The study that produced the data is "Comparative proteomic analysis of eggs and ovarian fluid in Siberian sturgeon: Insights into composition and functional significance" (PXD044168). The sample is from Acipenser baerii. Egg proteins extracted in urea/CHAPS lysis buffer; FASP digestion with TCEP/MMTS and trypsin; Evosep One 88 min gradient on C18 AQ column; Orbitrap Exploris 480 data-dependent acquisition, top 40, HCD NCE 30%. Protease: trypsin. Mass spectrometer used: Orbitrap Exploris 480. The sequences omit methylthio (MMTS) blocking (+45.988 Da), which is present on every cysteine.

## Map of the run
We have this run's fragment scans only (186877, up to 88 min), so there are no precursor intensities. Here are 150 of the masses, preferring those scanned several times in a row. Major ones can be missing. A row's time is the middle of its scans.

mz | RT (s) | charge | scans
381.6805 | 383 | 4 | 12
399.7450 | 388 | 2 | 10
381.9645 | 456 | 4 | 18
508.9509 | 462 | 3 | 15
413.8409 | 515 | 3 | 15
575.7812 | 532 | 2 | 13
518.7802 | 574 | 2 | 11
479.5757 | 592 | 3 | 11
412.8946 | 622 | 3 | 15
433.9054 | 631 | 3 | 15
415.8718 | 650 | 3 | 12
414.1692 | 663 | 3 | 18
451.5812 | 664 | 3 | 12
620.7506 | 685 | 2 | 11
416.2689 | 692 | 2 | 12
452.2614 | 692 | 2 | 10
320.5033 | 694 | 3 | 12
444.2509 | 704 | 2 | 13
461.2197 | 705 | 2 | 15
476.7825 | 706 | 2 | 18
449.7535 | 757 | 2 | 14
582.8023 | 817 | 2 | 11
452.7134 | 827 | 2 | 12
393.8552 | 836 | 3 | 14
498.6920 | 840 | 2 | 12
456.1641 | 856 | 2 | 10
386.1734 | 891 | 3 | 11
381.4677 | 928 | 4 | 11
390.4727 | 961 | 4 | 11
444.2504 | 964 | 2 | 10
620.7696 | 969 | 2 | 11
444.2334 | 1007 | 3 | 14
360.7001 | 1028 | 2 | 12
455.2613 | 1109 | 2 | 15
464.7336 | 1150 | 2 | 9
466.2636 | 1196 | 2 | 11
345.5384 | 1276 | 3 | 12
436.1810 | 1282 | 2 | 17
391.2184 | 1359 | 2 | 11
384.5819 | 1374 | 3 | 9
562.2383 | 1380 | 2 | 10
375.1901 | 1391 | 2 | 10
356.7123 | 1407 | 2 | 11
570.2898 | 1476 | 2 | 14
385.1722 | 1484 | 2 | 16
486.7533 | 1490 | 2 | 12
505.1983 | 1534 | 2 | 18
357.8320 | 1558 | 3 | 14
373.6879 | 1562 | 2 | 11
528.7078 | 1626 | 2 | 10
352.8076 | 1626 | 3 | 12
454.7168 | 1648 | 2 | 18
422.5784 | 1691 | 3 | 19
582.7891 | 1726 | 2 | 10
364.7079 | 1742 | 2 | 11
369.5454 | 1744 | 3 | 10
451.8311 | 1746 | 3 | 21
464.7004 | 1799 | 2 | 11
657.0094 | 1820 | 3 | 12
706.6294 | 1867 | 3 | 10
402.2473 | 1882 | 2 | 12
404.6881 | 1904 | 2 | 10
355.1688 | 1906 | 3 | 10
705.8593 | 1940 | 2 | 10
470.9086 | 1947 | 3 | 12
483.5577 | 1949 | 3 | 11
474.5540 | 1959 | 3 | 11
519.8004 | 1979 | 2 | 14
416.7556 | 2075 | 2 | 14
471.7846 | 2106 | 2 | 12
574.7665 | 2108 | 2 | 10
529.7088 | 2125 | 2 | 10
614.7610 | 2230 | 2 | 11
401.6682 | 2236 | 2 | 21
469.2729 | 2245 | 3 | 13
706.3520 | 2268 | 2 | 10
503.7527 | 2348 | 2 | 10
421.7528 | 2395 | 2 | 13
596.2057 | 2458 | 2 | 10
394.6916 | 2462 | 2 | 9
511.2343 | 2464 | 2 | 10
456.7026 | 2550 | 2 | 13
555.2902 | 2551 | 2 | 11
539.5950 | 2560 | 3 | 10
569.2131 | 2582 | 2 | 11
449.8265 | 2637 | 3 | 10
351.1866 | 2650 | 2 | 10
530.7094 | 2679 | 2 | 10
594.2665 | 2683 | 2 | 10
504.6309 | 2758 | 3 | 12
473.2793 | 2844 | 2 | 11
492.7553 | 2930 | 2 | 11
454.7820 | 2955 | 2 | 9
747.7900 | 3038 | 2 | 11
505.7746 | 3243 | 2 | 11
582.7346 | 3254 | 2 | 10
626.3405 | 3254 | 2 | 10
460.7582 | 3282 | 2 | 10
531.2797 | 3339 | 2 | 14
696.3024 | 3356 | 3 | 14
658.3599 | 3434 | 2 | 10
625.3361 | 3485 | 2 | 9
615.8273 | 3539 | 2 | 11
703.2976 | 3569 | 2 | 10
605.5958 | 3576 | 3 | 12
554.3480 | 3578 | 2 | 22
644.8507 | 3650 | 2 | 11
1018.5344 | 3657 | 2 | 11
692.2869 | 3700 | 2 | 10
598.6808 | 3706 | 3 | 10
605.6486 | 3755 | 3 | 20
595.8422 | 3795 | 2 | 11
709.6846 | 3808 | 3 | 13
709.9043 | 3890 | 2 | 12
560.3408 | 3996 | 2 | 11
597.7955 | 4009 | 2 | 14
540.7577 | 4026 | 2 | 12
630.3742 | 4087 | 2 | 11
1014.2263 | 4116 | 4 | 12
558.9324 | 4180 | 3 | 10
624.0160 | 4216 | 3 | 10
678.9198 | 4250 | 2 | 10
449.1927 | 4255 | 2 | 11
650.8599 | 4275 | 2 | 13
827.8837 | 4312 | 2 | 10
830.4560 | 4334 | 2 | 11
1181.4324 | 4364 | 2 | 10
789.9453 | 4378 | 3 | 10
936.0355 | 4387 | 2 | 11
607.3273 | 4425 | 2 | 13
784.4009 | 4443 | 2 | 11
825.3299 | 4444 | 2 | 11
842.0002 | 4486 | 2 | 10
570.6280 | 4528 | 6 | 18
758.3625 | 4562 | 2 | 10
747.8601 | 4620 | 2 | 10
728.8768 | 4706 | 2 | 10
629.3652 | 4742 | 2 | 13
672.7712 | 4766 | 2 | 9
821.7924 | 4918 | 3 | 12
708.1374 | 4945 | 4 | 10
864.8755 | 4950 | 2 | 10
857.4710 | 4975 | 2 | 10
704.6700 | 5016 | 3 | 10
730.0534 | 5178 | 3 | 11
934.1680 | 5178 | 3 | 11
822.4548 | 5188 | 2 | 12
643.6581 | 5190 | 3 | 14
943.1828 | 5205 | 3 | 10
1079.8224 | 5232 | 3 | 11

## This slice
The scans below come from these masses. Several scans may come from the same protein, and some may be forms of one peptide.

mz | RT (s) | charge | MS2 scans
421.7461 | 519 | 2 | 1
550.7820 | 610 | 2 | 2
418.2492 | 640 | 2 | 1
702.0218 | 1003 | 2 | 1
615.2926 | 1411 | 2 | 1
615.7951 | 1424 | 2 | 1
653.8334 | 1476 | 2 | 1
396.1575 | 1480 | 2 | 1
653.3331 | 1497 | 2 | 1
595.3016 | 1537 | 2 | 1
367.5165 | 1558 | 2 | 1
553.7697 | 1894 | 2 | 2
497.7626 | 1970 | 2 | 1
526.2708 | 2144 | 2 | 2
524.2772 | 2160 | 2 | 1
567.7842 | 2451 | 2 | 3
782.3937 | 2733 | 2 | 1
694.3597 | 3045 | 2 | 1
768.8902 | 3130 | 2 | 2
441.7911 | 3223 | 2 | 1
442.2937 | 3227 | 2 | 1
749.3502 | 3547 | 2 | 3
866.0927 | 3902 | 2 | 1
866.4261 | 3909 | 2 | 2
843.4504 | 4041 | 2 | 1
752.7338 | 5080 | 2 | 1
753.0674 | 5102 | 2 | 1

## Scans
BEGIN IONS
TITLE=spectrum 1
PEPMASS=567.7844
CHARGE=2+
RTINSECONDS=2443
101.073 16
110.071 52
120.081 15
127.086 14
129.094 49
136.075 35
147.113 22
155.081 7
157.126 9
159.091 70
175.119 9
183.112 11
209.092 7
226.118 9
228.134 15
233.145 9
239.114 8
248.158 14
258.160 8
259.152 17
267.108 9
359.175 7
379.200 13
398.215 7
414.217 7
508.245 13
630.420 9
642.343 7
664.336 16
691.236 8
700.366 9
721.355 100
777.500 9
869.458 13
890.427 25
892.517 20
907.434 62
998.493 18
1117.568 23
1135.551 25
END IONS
Peptide call: GAVWGGVEMTK
Certainty: 99%
Could also be: none close
From: Perilipin (EOD39_15891, A0A444V758, Acipenser ruthenus)
Peak annotations:
- y1, 147.11
- Imm-W, 159.09
- b3, 228.13
- y2, 248.16
- y3, 379.20
- b4, 414.22
- y4, 508.25
- y6, 664.34
- y7, 721.36
- y8, 907.43

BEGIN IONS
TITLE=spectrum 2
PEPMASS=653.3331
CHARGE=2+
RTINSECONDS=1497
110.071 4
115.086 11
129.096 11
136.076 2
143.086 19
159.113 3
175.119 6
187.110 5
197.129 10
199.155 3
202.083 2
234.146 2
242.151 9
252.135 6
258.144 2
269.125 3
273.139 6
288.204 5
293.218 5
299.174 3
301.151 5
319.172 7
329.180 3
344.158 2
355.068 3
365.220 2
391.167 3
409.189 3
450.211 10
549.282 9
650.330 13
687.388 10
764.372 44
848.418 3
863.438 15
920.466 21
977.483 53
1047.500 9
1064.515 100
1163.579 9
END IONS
Peptide call: AAVSGGVNTVMGSR
Certainty: 99%
Could also be: none close
From: Perilipin (EOD39_15891, A0A444V758, Acipenser ruthenus)
Peak annotations:
- a2, 115.09
- y1, 175.12
- internal-SGG, 202.08
- b3, 242.15
- internal-AVS, 258.14
- internal-VSGG, 301.15
- y3, 319.17
- b4, 329.18
- y4, 450.21
- y5, 549.28
- y6, 650.33
- y7, 764.37
- y8, 863.44
- y9, 920.47
- y10, 977.48
- y11-NH3, 1047.50
- y11, 1064.52
- y12, 1163.58

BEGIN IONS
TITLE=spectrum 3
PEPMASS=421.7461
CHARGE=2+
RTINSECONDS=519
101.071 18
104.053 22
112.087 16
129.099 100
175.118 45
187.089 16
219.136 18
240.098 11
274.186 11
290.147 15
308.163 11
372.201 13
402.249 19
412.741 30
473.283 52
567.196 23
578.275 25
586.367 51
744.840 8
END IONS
Peptide call: QQLAQVR
Certainty: 99%
Could also be: none close
From: Perilipin (EOD39_15891, A0A444V758, Acipenser ruthenus)
Peak annotations:
- a1, 101.07
- Imm-R-NH3, 112.09
- y1, 175.12
- b2-NH3, 240.10
- y2, 274.19
- y3, 402.25
- p-H2O^2+, 412.74
- y4, 473.28
- y5, 586.37

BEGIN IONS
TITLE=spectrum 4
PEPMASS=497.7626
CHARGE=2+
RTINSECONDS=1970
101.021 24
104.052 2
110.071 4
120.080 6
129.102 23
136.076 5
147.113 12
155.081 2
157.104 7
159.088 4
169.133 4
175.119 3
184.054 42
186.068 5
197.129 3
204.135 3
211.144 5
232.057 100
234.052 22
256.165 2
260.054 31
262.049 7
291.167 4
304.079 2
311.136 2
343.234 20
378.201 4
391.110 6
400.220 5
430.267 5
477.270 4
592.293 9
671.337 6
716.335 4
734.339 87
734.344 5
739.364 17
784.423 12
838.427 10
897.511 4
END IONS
Peptide call: GVVFDVSSGK
Certainty: 99%
Could also be: none close
From: Neudesin-like (NENF, A0AAD8GC17, Acipenser oxyrinchus)
Peak annotations:
- Imm-F, 120.08
- a2, 129.10
- y1, 147.11
- y2, 204.14
- b3, 256.17
- y3, 291.17
- y4, 378.20
- y5, 477.27
- y6, 592.29
- y7, 739.36
- y8, 838.43

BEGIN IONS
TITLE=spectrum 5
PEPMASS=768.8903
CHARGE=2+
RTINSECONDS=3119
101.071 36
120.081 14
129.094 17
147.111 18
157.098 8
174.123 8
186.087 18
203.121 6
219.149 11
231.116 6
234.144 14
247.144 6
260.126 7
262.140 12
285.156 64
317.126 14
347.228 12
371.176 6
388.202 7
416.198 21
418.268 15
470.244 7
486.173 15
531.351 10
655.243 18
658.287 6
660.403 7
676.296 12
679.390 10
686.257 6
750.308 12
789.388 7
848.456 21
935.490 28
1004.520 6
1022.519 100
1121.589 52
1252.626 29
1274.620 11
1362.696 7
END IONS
Peptide call: VGQMVSSGMELALSK
Certainty: 99%
Could also be: none close
From: Perilipin (EOD39_15891, A0A444V758, Acipenser ruthenus)
Peak annotations:
- Imm-Q, 101.07
- y1, 147.11
- b2, 157.10
- internal-GQ, 186.09
- internal-MV-CO, 203.12
- internal-MV, 231.12
- y2, 234.14
- b3, 285.16
- internal-GQM, 317.13
- y3, 347.23
- a4, 388.20
- b4, 416.20
- y4, 418.27
- y5, 531.35
- y6, 660.40
- y8, 848.46
- y9, 935.49
- y10-H2O, 1004.52
- y10, 1022.52
- y11, 1121.59
- y12, 1252.63

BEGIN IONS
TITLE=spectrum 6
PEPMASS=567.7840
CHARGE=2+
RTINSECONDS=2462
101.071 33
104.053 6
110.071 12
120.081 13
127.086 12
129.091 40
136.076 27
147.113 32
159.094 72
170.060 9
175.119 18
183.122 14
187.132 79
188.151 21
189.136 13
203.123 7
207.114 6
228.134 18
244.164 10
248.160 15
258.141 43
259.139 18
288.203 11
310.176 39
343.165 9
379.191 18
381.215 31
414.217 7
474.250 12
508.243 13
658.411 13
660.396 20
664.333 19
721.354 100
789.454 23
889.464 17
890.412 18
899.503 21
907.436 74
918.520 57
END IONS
The same precursor as scan 1 and at about the same time. The peaks in common include scan 1's b3, b4, y1, y2, y4, y6, y7 and y8.
Peptide call: GAVWGGVEMTK
Certainty: 99%
Could also be: none close
From: Perilipin (EOD39_15891, A0A444V758, Acipenser ruthenus)
Peak annotations:
- a2, 101.07
- Imm-M, 104.05
- y1, 147.11
- Imm-W, 159.09
- b3, 228.13
- y2, 248.16
- b4, 414.22
- y4, 508.24
- y6, 664.33
- y7, 721.35
- y8-NH3, 890.41
- y8, 907.44

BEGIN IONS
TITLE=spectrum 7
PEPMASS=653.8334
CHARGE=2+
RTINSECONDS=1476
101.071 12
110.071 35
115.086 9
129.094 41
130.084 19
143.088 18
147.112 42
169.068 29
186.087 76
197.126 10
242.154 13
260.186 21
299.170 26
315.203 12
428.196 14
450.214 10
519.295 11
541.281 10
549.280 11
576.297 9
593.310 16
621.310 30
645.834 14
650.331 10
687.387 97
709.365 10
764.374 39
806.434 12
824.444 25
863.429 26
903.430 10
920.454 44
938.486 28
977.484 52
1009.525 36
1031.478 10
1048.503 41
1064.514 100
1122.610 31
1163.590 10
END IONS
Peptide call: AAVSGGVNTVMGSR selected as M+1
Certainty: 99%
Could also be: none close
From: Perilipin (EOD39_15891, A0A444V758, Acipenser ruthenus)
Peak annotations:
- a2, 115.09
- b3, 242.15
- y4, 450.21
- y5, 549.28
- y6, 650.33
- y7, 764.37
- y8, 863.43
- y9-NH3, 903.43
- y9, 920.45
- y10, 977.48
- y11, 1064.51
- y12, 1163.59

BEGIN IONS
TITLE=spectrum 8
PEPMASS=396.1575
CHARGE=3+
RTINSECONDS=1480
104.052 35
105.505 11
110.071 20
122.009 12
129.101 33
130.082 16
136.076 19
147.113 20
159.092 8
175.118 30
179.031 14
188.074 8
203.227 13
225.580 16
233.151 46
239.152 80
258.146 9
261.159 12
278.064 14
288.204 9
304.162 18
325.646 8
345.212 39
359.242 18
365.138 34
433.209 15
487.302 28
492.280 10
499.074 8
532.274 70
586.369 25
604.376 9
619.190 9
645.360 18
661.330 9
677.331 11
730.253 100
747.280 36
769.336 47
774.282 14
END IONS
Peptide call: unknown

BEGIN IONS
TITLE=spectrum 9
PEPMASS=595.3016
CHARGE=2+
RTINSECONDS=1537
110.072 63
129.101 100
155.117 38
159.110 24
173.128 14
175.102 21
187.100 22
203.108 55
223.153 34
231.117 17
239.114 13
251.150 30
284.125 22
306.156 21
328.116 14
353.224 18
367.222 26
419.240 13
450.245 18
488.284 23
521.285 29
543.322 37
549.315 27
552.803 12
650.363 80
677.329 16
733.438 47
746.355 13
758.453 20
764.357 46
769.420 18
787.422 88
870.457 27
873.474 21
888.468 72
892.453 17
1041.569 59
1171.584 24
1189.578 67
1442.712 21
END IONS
Peptide call: DSVTHTVFGAR
Certainty: 99%
Could also be: none close
From: Perilipin (EOD39_15891, A0A444V758, Acipenser ruthenus)
Peak annotations:
- Imm-H, 110.07
- b3-H2O, 284.13
- y4, 450.25
- y5, 549.32
- y6, 650.36
- y7, 787.42
- y8-H2O, 870.46
- y8, 888.47

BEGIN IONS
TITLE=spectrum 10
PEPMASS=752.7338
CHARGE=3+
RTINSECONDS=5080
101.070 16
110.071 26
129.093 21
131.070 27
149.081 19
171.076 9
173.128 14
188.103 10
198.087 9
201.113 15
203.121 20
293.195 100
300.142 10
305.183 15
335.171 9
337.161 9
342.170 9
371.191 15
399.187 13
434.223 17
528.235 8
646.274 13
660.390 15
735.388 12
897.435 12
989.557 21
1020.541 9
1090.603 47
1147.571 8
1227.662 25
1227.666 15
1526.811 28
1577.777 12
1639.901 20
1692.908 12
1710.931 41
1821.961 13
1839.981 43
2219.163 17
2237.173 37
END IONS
Peptide call: QSTVEALGELHTTIDLIESAK selected as M+1
Certainty: 99%
Could also be: none close
From: Perilipin (EOD39_15891, A0A444V758, Acipenser ruthenus)
Peak annotations:
- a1, 101.07
- Imm-H, 110.07
- a2, 188.10
- b2-H2O, 198.09
- y3, 305.18
- internal-EALG, 371.19
- b4-NH3, 399.19
- y4, 434.22
- b5-NH3, 528.24
- y6, 660.39
- y13^2+, 735.39
- b9-H2O, 897.44
- y9, 989.56
- y19^2+, 1020.54
- y10, 1090.60
- b11-H2O, 1147.57
- y11, 1227.66
- y14, 1526.81
- b15-H2O, 1577.78
- y15, 1639.90
- y16-H2O, 1692.91
- y16, 1710.93
- b17, 1821.96
- y17, 1839.98

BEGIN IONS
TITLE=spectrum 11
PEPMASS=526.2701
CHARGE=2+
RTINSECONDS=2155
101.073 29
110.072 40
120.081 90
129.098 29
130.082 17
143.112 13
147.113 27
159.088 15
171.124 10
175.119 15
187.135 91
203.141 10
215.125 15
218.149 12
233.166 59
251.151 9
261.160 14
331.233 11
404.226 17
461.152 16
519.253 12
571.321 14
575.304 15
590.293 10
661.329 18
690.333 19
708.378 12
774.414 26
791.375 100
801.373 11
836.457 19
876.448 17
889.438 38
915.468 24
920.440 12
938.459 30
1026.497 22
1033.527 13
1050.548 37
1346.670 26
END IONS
Peptide call: LFTDEDLAK
Certainty: 99%
Could also be: none close
From: Neudesin-like (NENF, A0AAD8GC17, Acipenser oxyrinchus)
Peak annotations:
- Imm-F, 120.08
- y1, 147.11
- y4-NH3^2+, 215.13
- y2, 218.15
- a2, 233.17
- b2, 261.16
- y3, 331.23
- internal-TDED, 461.15
- y5, 575.30
- y6, 690.33
- y7, 791.38
- y8-H2O, 920.44
- y8, 938.46
Another precursor seems to contribute: TLQPLHDLAADAASR [z=3] - y1 175.12, y4 404.23, y5 519.25, y6 590.29, y7 661.33, y8 774.41, y9 889.44, y10 1026.50

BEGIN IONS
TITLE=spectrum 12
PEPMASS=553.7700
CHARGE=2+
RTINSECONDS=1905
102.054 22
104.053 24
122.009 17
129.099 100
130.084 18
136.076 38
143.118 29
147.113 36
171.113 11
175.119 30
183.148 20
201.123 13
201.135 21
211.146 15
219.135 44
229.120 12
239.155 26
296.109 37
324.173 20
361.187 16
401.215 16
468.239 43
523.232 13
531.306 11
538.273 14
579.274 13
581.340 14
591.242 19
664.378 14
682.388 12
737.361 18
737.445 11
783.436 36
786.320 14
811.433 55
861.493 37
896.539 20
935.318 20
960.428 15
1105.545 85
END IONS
Peptide call: RVPDLTECK
Certainty: 98%
Could also be: none close
From: NADH dehydrogenase [ubiquinone] 1 beta subcomplex subunit 10 (EOD39_1602, A0A444UA14, Acipenser ruthenus)
Peak annotations:
- Imm-E, 102.05
- y1, 147.11
- y2, 296.11
- b5, 581.34
- b6-H2O, 664.38
- b6, 682.39
- a7, 783.44
- b7, 811.43
- b8, 960.43

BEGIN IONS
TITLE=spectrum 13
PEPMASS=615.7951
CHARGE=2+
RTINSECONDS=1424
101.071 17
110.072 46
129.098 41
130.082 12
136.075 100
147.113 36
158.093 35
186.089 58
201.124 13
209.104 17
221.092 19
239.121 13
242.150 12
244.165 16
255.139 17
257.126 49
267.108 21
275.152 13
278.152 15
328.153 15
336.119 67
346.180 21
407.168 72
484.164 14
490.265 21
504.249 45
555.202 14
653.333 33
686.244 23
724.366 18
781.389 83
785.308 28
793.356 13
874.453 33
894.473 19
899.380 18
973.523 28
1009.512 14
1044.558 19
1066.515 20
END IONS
Peptide call: YGDLGAYGSAQK selected as M+1
Certainty: 99%
Could also be: none close
From: NADH dehydrogenase [ubiquinone] 1 beta subcomplex subunit 10 (EOD39_1602, A0A444UA14, Acipenser ruthenus)
Peak annotations:
- Imm-Q, 101.07
- Imm-Y, 136.08
- y1, 147.11
- b2, 221.09
- internal-LGA, 242.15
- b3, 336.12
- y5, 490.27
- y6, 653.33
- y7, 724.37
- y8, 781.39
- y9, 894.47
- y10, 1009.51
- y11, 1066.52

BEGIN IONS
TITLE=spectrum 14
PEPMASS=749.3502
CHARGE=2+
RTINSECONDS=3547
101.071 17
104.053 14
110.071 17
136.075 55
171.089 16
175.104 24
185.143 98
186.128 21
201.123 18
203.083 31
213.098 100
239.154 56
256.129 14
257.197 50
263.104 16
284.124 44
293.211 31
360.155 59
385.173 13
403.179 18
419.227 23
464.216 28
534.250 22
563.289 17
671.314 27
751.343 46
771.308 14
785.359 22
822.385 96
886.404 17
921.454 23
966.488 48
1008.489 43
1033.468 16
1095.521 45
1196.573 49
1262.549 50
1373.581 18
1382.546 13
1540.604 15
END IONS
Peptide call: DSVTSSVAGMVDMAK
Certainty: 99%
Could also be: none close
From: Perilipin (EOD39_15891, A0A444V758, Acipenser ruthenus)
Peak annotations:
- Imm-M, 104.05
- y2-NH3, 201.12
- b3-H2O, 284.12
- b4-H2O, 385.17
- b4, 403.18
- y4, 464.22
- y5, 563.29
- y7, 751.34
- y8, 822.39
- y9, 921.45
- y10, 1008.49
- y11, 1095.52
- y12, 1196.57
- b13-H2O, 1262.55

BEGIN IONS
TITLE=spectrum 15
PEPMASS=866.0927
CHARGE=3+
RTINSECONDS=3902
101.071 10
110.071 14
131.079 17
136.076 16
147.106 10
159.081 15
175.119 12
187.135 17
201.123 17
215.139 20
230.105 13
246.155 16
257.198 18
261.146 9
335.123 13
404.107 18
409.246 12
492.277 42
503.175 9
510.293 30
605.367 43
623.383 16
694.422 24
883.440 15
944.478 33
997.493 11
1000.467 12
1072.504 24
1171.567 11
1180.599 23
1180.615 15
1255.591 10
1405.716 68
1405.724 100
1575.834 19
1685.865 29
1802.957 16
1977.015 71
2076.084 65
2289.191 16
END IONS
Peptide call: SACGGVVSSVQGLPQHVQEQLAEAR
Certainty: 90%
Could also be: none close
From: Perilipin (EOD39_15891, A0A444V758, Acipenser ruthenus)
Peak annotations:
- Imm-Q, 101.07
- Imm-H, 110.07
- a2, 131.08
- y1, 175.12
- y2, 246.16
- b5-H2O, 404.11
- b6-H2O, 503.18
- y8, 944.48
- y10, 1180.60
- y12, 1405.72
- y14, 1575.83
- y15-H2O, 1685.87
- y16, 1802.96
- y18, 1977.02
- y19, 2076.08
- y22, 2289.19

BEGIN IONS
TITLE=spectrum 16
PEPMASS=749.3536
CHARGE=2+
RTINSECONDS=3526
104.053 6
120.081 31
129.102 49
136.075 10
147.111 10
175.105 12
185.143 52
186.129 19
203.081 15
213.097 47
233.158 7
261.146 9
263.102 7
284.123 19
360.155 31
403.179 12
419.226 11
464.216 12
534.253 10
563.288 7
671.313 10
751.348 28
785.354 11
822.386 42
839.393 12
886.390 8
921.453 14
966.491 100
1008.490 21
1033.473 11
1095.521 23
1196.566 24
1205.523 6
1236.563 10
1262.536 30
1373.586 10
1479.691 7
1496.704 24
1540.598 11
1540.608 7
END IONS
The same precursor as scan 14 and at about the same time. The peaks in common include scan 14's y4, y5, y7, y8, y9, y10, y11 and y12.
Peptide call: DSVTSSVAGMVDMAK
Certainty: 90%
Could also be: none close
From: Perilipin (EOD39_15891, A0A444V758, Acipenser ruthenus)
Peak annotations:
- Imm-M, 104.05
- y1-H2O, 129.10
- y1, 147.11
- b3-H2O, 284.12
- b4, 403.18
- y4, 464.22
- y5, 563.29
- y7, 751.35
- y8, 822.39
- y9, 921.45
- y10, 1008.49
- y11, 1095.52
- y12, 1196.57
- b13-H2O, 1262.54

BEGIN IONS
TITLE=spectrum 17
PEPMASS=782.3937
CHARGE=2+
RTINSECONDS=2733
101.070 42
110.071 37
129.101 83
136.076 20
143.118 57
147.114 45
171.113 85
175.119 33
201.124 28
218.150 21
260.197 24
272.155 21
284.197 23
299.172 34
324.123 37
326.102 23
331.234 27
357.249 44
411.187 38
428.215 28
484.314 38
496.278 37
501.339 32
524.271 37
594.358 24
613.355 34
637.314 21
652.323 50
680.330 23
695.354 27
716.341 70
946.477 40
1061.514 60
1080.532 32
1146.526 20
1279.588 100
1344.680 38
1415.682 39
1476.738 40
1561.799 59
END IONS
Peptide call: AVISMDSNEDGILAK selected as M+1
Certainty: 99%
Could also be: none close
From: Dihydrolipoamide acetyltransferase component of pyruvate dehydrogenase complex (PDHX, A0AAD8D2S4, Acipenser oxyrinchus)
Peak annotations:
- y1-H2O, 129.10
- a2, 143.12
- y1, 147.11
- b2, 171.11
- y2-NH3, 201.12
- y2, 218.15
- b3, 284.20
- y3, 331.23
- y5-NH3, 484.31
- y5, 501.34
- y9, 946.48
- y10, 1061.51
- y12, 1279.59

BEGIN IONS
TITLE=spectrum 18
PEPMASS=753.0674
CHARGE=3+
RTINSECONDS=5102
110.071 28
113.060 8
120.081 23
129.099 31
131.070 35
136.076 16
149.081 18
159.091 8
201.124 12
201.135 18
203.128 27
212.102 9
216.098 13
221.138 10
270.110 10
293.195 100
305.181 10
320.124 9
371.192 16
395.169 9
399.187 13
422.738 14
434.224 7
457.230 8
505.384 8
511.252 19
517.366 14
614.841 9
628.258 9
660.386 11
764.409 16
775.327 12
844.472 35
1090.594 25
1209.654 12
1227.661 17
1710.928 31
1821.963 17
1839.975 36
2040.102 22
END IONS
Peptide call: QSTVEALGELHTTIDLIESAK selected as M+2
Certainty: 90%
Could also be: none close
From: Perilipin (EOD39_15891, A0A444V758, Acipenser ruthenus)
Peak annotations:
- Imm-H, 110.07
- y2-NH3, 201.12
- b2, 216.10
- y3, 305.18
- internal-EALG, 371.19
- b4-NH3, 399.19
- y4, 434.22
- y6, 660.39
- y10, 1090.59
- y11-H2O, 1209.65
- y11, 1227.66
- y16, 1710.93
- b17, 1821.96
- y17, 1839.98
- y19, 2040.10

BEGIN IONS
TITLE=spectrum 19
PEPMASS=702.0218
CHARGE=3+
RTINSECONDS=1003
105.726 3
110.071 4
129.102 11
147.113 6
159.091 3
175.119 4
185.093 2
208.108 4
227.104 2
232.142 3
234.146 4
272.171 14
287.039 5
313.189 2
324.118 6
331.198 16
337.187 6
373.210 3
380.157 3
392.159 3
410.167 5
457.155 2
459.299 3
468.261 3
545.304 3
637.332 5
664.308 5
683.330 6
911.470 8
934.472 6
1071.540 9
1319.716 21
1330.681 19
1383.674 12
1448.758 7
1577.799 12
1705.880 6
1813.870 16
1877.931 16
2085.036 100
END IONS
Peptide call: QPGDKEEPTPRPEQLEPR selected as M+1
Certainty: 90%
Could also be: none close
From: Perilipin (EOD39_15891, A0A444V758, Acipenser ruthenus)
Peak annotations:
- y1, 175.12
- b2-H2O, 208.11
- y2, 272.17
- b4-H2O, 380.16
- y11, 1319.72
- y12, 1448.76
- y13, 1577.80
- y14, 1705.88
- b16-H2O, 1813.87
- y16, 1877.93

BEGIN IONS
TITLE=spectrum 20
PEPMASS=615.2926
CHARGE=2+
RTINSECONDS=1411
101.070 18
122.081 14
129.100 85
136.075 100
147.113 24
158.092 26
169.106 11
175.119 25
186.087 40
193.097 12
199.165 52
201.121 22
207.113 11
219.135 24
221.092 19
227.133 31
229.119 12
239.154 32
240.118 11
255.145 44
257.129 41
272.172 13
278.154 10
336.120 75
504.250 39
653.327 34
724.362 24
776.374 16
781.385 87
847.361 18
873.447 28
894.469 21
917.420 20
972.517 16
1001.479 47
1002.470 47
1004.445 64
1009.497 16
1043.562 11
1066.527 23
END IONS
Peptide call: YGDLGAYGSAQK
Certainty: 99%
Could also be: none close
From: NADH dehydrogenase [ubiquinone] 1 beta subcomplex subunit 10 (EOD39_1602, A0A444UA14, Acipenser ruthenus)
Peak annotations:
- Imm-Q, 101.07
- Imm-Y, 136.08
- y1, 147.11
- a2, 193.10
- b2, 221.09
- b3, 336.12
- y6, 653.33
- y7, 724.36
- y8, 781.39
- y9, 894.47
- y10, 1009.50
- y11, 1066.53

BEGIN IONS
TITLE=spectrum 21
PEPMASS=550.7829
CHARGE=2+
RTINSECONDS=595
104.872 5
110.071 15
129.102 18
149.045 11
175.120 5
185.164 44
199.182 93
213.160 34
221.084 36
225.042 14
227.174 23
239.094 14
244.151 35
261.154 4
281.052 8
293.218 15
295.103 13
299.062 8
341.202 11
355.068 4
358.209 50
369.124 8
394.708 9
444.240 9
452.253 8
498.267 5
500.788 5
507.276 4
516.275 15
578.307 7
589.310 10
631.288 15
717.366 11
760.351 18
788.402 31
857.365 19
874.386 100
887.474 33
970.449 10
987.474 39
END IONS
Peptide call: ILNEDGTPNK
Certainty: 99%
Could also be: none close
From: Neudesin-like (NENF, A0AAD8GC17, Acipenser oxyrinchus)
Peak annotations:
- y1-H2O, 129.10
- a2, 199.18
- b2, 227.17
- y2, 261.15
- y3, 358.21
- b4-H2O, 452.25
- y5-H2O, 498.27
- y5, 516.28
- y7, 760.35
- y8-NH3, 857.37
- y8, 874.39
- y9-NH3, 970.45
- y9, 987.47

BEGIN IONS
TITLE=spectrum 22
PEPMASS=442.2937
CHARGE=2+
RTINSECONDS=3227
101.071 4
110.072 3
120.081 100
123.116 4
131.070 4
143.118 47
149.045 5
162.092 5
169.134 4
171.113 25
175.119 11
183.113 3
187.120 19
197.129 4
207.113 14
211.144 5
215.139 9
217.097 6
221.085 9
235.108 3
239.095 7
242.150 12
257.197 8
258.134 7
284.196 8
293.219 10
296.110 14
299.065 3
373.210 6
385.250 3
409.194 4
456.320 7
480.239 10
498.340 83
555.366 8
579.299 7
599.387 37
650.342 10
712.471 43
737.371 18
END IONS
Peptide call: GLLTPIIR selected as M+1
Certainty: 95%
Could also be: none close
From: Dihydrolipoamide acetyltransferase component of pyruvate dehydrogenase complex (PDHX, A0AAD8D2S4, Acipenser oxyrinchus)
Peak annotations:
- a2, 143.12
- b2, 171.11
- y1, 175.12
- internal-LT-H2O, 197.13
- internal-PI, 211.14
- internal-LT, 215.14
- b3, 284.20
- y4, 498.34
- y5, 599.39
- y6, 712.47

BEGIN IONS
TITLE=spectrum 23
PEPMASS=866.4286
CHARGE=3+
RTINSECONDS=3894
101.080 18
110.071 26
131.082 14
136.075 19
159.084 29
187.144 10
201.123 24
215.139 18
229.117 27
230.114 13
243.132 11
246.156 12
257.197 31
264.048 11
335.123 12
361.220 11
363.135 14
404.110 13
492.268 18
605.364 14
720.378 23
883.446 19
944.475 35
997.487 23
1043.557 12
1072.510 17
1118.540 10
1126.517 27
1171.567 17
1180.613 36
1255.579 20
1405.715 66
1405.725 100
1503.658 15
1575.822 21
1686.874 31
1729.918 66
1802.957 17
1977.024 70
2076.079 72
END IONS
Peptide call: SACGGVVSSVQGLPQHVQEQLAEAR selected as M+1
Certainty: 90%
Could also be: none close
From: Perilipin (EOD39_15891, A0A444V758, Acipenser ruthenus)
Peak annotations:
- Imm-H, 110.07
- a2, 131.08
- y2, 246.16
- internal-CGG, 264.05
- b5-H2O, 404.11
- y8, 944.48
- y9, 1043.56
- y10, 1180.61
- y12, 1405.72
- y14, 1575.82
- y15-NH3, 1686.87
- y16, 1802.96
- y18, 1977.02
- y19, 2076.08

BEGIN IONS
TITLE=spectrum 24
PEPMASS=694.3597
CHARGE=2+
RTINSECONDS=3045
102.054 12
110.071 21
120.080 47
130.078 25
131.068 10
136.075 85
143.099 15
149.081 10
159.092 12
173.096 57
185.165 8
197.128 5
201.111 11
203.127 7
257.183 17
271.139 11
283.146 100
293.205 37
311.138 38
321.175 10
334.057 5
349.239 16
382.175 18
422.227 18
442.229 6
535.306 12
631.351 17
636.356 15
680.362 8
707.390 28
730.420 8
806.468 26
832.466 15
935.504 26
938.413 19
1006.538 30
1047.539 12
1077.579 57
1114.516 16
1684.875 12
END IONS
Peptide call: YFAAEVATLTSSK
Certainty: 99%
Could also be: none close
From: Short/branched chain specific acyl-CoA dehydrogenase, mitochondrial (ACADSB, A0AAD8DC30, Acipenser oxyrinchus)
Peak annotations:
- Imm-E, 102.05
- Imm-F, 120.08
- Imm-Y, 136.08
- a2, 283.15
- b2, 311.14
- y3, 321.18
- b3, 382.18
- y4, 422.23
- y5, 535.31
- y6, 636.36
- y7, 707.39
- y8, 806.47
- y9, 935.50
- y10, 1006.54
- y11, 1077.58

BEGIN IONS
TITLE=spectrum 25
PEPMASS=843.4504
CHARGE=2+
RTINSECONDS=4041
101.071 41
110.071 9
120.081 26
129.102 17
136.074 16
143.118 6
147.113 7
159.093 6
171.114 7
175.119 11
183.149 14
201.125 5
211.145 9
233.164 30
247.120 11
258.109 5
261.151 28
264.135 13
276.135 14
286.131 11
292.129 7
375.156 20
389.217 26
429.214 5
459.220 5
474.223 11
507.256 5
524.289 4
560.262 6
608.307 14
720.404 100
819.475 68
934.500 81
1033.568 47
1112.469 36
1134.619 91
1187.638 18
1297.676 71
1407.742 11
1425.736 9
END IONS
Peptide call: LFQYTVDVPVTTFR
Certainty: 99%
Could also be: none close
From: NADH dehydrogenase [ubiquinone] 1 beta subcomplex subunit 10 (EOD39_1602, A0A444UA14, Acipenser ruthenus)
Peak annotations:
- Imm-Q, 101.07
- Imm-F, 120.08
- Imm-Y, 136.07
- y1, 175.12
- internal-TV, 201.13
- a2, 233.16
- internal-QY-CO, 264.14
- internal-FQ, 276.14
- internal-QY, 292.13
- b3, 389.22
- y4-NH3, 507.26
- y4, 524.29
- y6, 720.40
- y7, 819.48
- y8, 934.50
- y9, 1033.57
- y10, 1134.62
- y11, 1297.68
- y12-H2O, 1407.74
- y12, 1425.74

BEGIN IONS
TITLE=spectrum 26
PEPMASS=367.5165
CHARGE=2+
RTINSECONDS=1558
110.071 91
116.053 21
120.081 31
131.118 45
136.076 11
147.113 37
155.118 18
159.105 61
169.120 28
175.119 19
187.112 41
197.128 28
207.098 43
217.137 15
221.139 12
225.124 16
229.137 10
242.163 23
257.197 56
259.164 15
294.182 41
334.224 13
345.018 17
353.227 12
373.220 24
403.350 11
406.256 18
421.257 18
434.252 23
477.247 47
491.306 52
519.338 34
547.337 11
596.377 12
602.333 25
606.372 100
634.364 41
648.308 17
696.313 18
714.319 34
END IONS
Peptide call: none found

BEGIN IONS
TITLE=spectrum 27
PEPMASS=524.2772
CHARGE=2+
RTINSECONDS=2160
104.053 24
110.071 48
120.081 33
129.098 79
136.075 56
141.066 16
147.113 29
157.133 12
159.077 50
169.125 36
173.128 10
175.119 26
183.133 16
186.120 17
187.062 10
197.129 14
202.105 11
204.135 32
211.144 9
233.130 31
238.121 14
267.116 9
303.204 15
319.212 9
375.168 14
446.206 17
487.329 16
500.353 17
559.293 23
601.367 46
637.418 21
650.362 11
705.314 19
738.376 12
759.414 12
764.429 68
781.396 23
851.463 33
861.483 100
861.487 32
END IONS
Peptide call: DAPYNALVGK
Certainty: 99%
Could also be: none close
From: a variant or close relative of Neudesin-like (NENF, A0AAD8GC17, Acipenser oxyrinchus)
Peak annotations:
- Imm-Y, 136.08
- y1, 147.11
- a2, 159.08
- y2, 204.14
- y3, 303.20
- internal-PYN, 375.17
- internal-APYN, 446.21
- y5, 487.33
- y6, 601.37
- y7, 764.43
- y8, 861.48

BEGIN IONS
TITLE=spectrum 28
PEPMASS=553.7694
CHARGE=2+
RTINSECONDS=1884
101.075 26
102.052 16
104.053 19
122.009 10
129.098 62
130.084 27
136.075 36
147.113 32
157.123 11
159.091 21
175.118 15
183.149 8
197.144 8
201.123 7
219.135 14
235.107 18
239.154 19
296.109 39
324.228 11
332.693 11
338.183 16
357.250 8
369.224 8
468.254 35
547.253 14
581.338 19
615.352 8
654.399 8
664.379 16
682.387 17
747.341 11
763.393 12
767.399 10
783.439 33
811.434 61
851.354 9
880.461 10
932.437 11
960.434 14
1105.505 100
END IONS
The same precursor as scan 12 and at about the same time. The peaks in common include scan 12's b5, b6, b7, b8, y1 and y2.
Peptide call: RVPDLTECK
Certainty: 99%
Could also be: none close
From: NADH dehydrogenase [ubiquinone] 1 beta subcomplex subunit 10 (EOD39_1602, A0A444UA14, Acipenser ruthenus)
Peak annotations:
- y1, 147.11
- b2-NH3, 239.15
- y2, 296.11
- b6-H2O^2+, 332.69
- b4, 468.25
- b5, 581.34
- b6-H2O, 664.38
- b6, 682.39
- a7, 783.44
- b7, 811.43
- y7, 851.35
- y8-H2O, 932.44
- b8, 960.43

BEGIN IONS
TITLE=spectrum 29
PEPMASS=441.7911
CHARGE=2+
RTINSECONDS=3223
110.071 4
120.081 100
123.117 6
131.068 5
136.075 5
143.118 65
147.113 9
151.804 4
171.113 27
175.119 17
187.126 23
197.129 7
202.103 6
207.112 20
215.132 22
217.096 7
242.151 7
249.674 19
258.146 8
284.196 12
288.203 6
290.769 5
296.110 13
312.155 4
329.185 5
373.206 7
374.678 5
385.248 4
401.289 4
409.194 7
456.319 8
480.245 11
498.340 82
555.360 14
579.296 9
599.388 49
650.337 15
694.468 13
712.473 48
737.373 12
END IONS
Peptide call: GLLTPIIR
Certainty: 99%
Could also be: none close
From: Dihydrolipoamide acetyltransferase component of pyruvate dehydrogenase complex (PDHX, A0AAD8D2S4, Acipenser oxyrinchus)
Peak annotations:
- a2, 143.12
- b2, 171.11
- y1, 175.12
- y4^2+, 249.67
- b3, 284.20
- y2, 288.20
- b4, 385.25
- y3, 401.29
- y4, 498.34
- y5, 599.39
- y6-H2O, 694.47
- y6, 712.47
Another precursor seems to contribute: FSAVALCK [z=2] - y1 147.11, y2 296.11, y3 409.19, y5 579.30, y6 650.34, y7 737.37

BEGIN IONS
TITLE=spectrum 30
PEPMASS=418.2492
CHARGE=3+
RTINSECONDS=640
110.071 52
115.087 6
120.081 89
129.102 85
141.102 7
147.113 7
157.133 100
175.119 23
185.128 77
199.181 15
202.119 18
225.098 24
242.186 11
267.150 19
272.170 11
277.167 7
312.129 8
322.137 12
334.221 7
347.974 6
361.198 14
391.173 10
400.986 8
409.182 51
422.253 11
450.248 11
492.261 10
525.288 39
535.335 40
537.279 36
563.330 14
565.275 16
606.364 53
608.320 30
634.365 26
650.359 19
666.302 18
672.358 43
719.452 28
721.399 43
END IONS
Peptide call: ALQHSLAKVQR selected as M+2
Certainty: 90%
Could also be: none close
From: Perilipin (EOD39_15891, A0A444V758, Acipenser ruthenus)
Peak annotations:
- Imm-H, 110.07
- a2, 157.13
- y1, 175.12
- b2, 185.13
- b7^2+, 361.20
- a4, 422.25
- b4, 450.25
- y9-NH3^2+, 525.29
- b5, 537.28
- b6, 650.36
- b7, 721.40

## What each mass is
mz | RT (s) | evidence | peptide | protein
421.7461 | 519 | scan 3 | QQLAQVR | Perilipin (A0A444V758)
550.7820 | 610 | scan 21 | ILNEDGTPNK | NENF
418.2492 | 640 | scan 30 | ALQHSLAKVQR selected as M+2 | Perilipin (A0A444V758)
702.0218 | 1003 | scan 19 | QPGDKEEPTPRPEQLEPR selected as M+1 | Perilipin (A0A444V758)
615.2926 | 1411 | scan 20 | YGDLGAYGSAQK | NADH dehydrogenase [ubiquinone] 1 beta subcomplex subunit 10 (A0A444UA14)
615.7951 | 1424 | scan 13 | YGDLGAYGSAQK selected as M+1 | NADH dehydrogenase [ubiquinone] 1 beta subcomplex subunit 10 (A0A444UA14)
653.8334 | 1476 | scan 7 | AAVSGGVNTVMGSR selected as M+1 | Perilipin (A0A444V758)
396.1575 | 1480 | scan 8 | no label | -
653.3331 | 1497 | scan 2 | AAVSGGVNTVMGSR | Perilipin (A0A444V758)
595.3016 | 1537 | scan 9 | DSVTHTVFGAR | Perilipin (A0A444V758)
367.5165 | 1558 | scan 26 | no label | -
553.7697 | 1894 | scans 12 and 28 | RVPDLTECK | NADH dehydrogenase [ubiquinone] 1 beta subcomplex subunit 10 (A0A444UA14)
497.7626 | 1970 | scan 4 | GVVFDVSSGK | NENF
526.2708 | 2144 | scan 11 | LFTDEDLAK | NENF
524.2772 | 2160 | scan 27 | DAPYNALVGK | a variant or close relative of NENF
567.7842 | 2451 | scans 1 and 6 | GAVWGGVEMTK | Perilipin (A0A444V758)
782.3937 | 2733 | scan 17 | AVISMDSNEDGILAK selected as M+1 | PDHX
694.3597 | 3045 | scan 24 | YFAAEVATLTSSK | ACADSB
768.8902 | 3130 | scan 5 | VGQMVSSGMELALSK | Perilipin (A0A444V758)
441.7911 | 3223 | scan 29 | GLLTPIIR | PDHX
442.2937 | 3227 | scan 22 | GLLTPIIR selected as M+1 | PDHX
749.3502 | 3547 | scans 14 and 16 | DSVTSSVAGMVDMAK | Perilipin (A0A444V758)
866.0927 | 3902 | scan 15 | SACGGVVSSVQGLPQHVQEQLAEAR | Perilipin (A0A444V758)
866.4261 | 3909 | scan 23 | SACGGVVSSVQGLPQHVQEQLAEAR selected as M+1 | Perilipin (A0A444V758)
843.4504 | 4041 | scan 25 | LFQYTVDVPVTTFR | NADH dehydrogenase [ubiquinone] 1 beta subcomplex subunit 10 (A0A444UA14)
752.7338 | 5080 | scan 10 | QSTVEALGELHTTIDLIESAK selected as M+1 | Perilipin (A0A444V758)
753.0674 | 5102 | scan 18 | QSTVEALGELHTTIDLIESAK selected as M+2 | Perilipin (A0A444V758)

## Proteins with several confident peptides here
- Scans 1, 2, 3, 5, 6, 7, 9, 10, 14, 15, 16, 18, 19, 23 and 30: 10 peptides of Perilipin (EOD39_15891, A0A444V758, Acipenser ruthenus). These scans cover residues 37-102, 153-163, 166-186, 207-224, 238-262 and 291-297 of its 343 residues.
- Scans 4, 11, 21 and 27: 4 peptides of Neudesin-like (NENF, A0AAD8GC17, Acipenser oxyrinchus) or of its close relatives.
- Scans 12, 13, 20, 25 and 28: 3 peptides of NADH dehydrogenase [ubiquinone] 1 beta subcomplex subunit 10 (EOD39_1602, A0A444UA14, Acipenser ruthenus). These scans cover residues 36-49, 70-78 and 143-154 of its 174 residues.
- Scans 17, 22 and 29: 2 peptides of Dihydrolipoamide acetyltransferase component of pyruvate dehydrogenase complex (PDHX, A0AAD8D2S4, Acipenser oxyrinchus). These scans cover residues 89-103 and 365-372 of its 496 residues.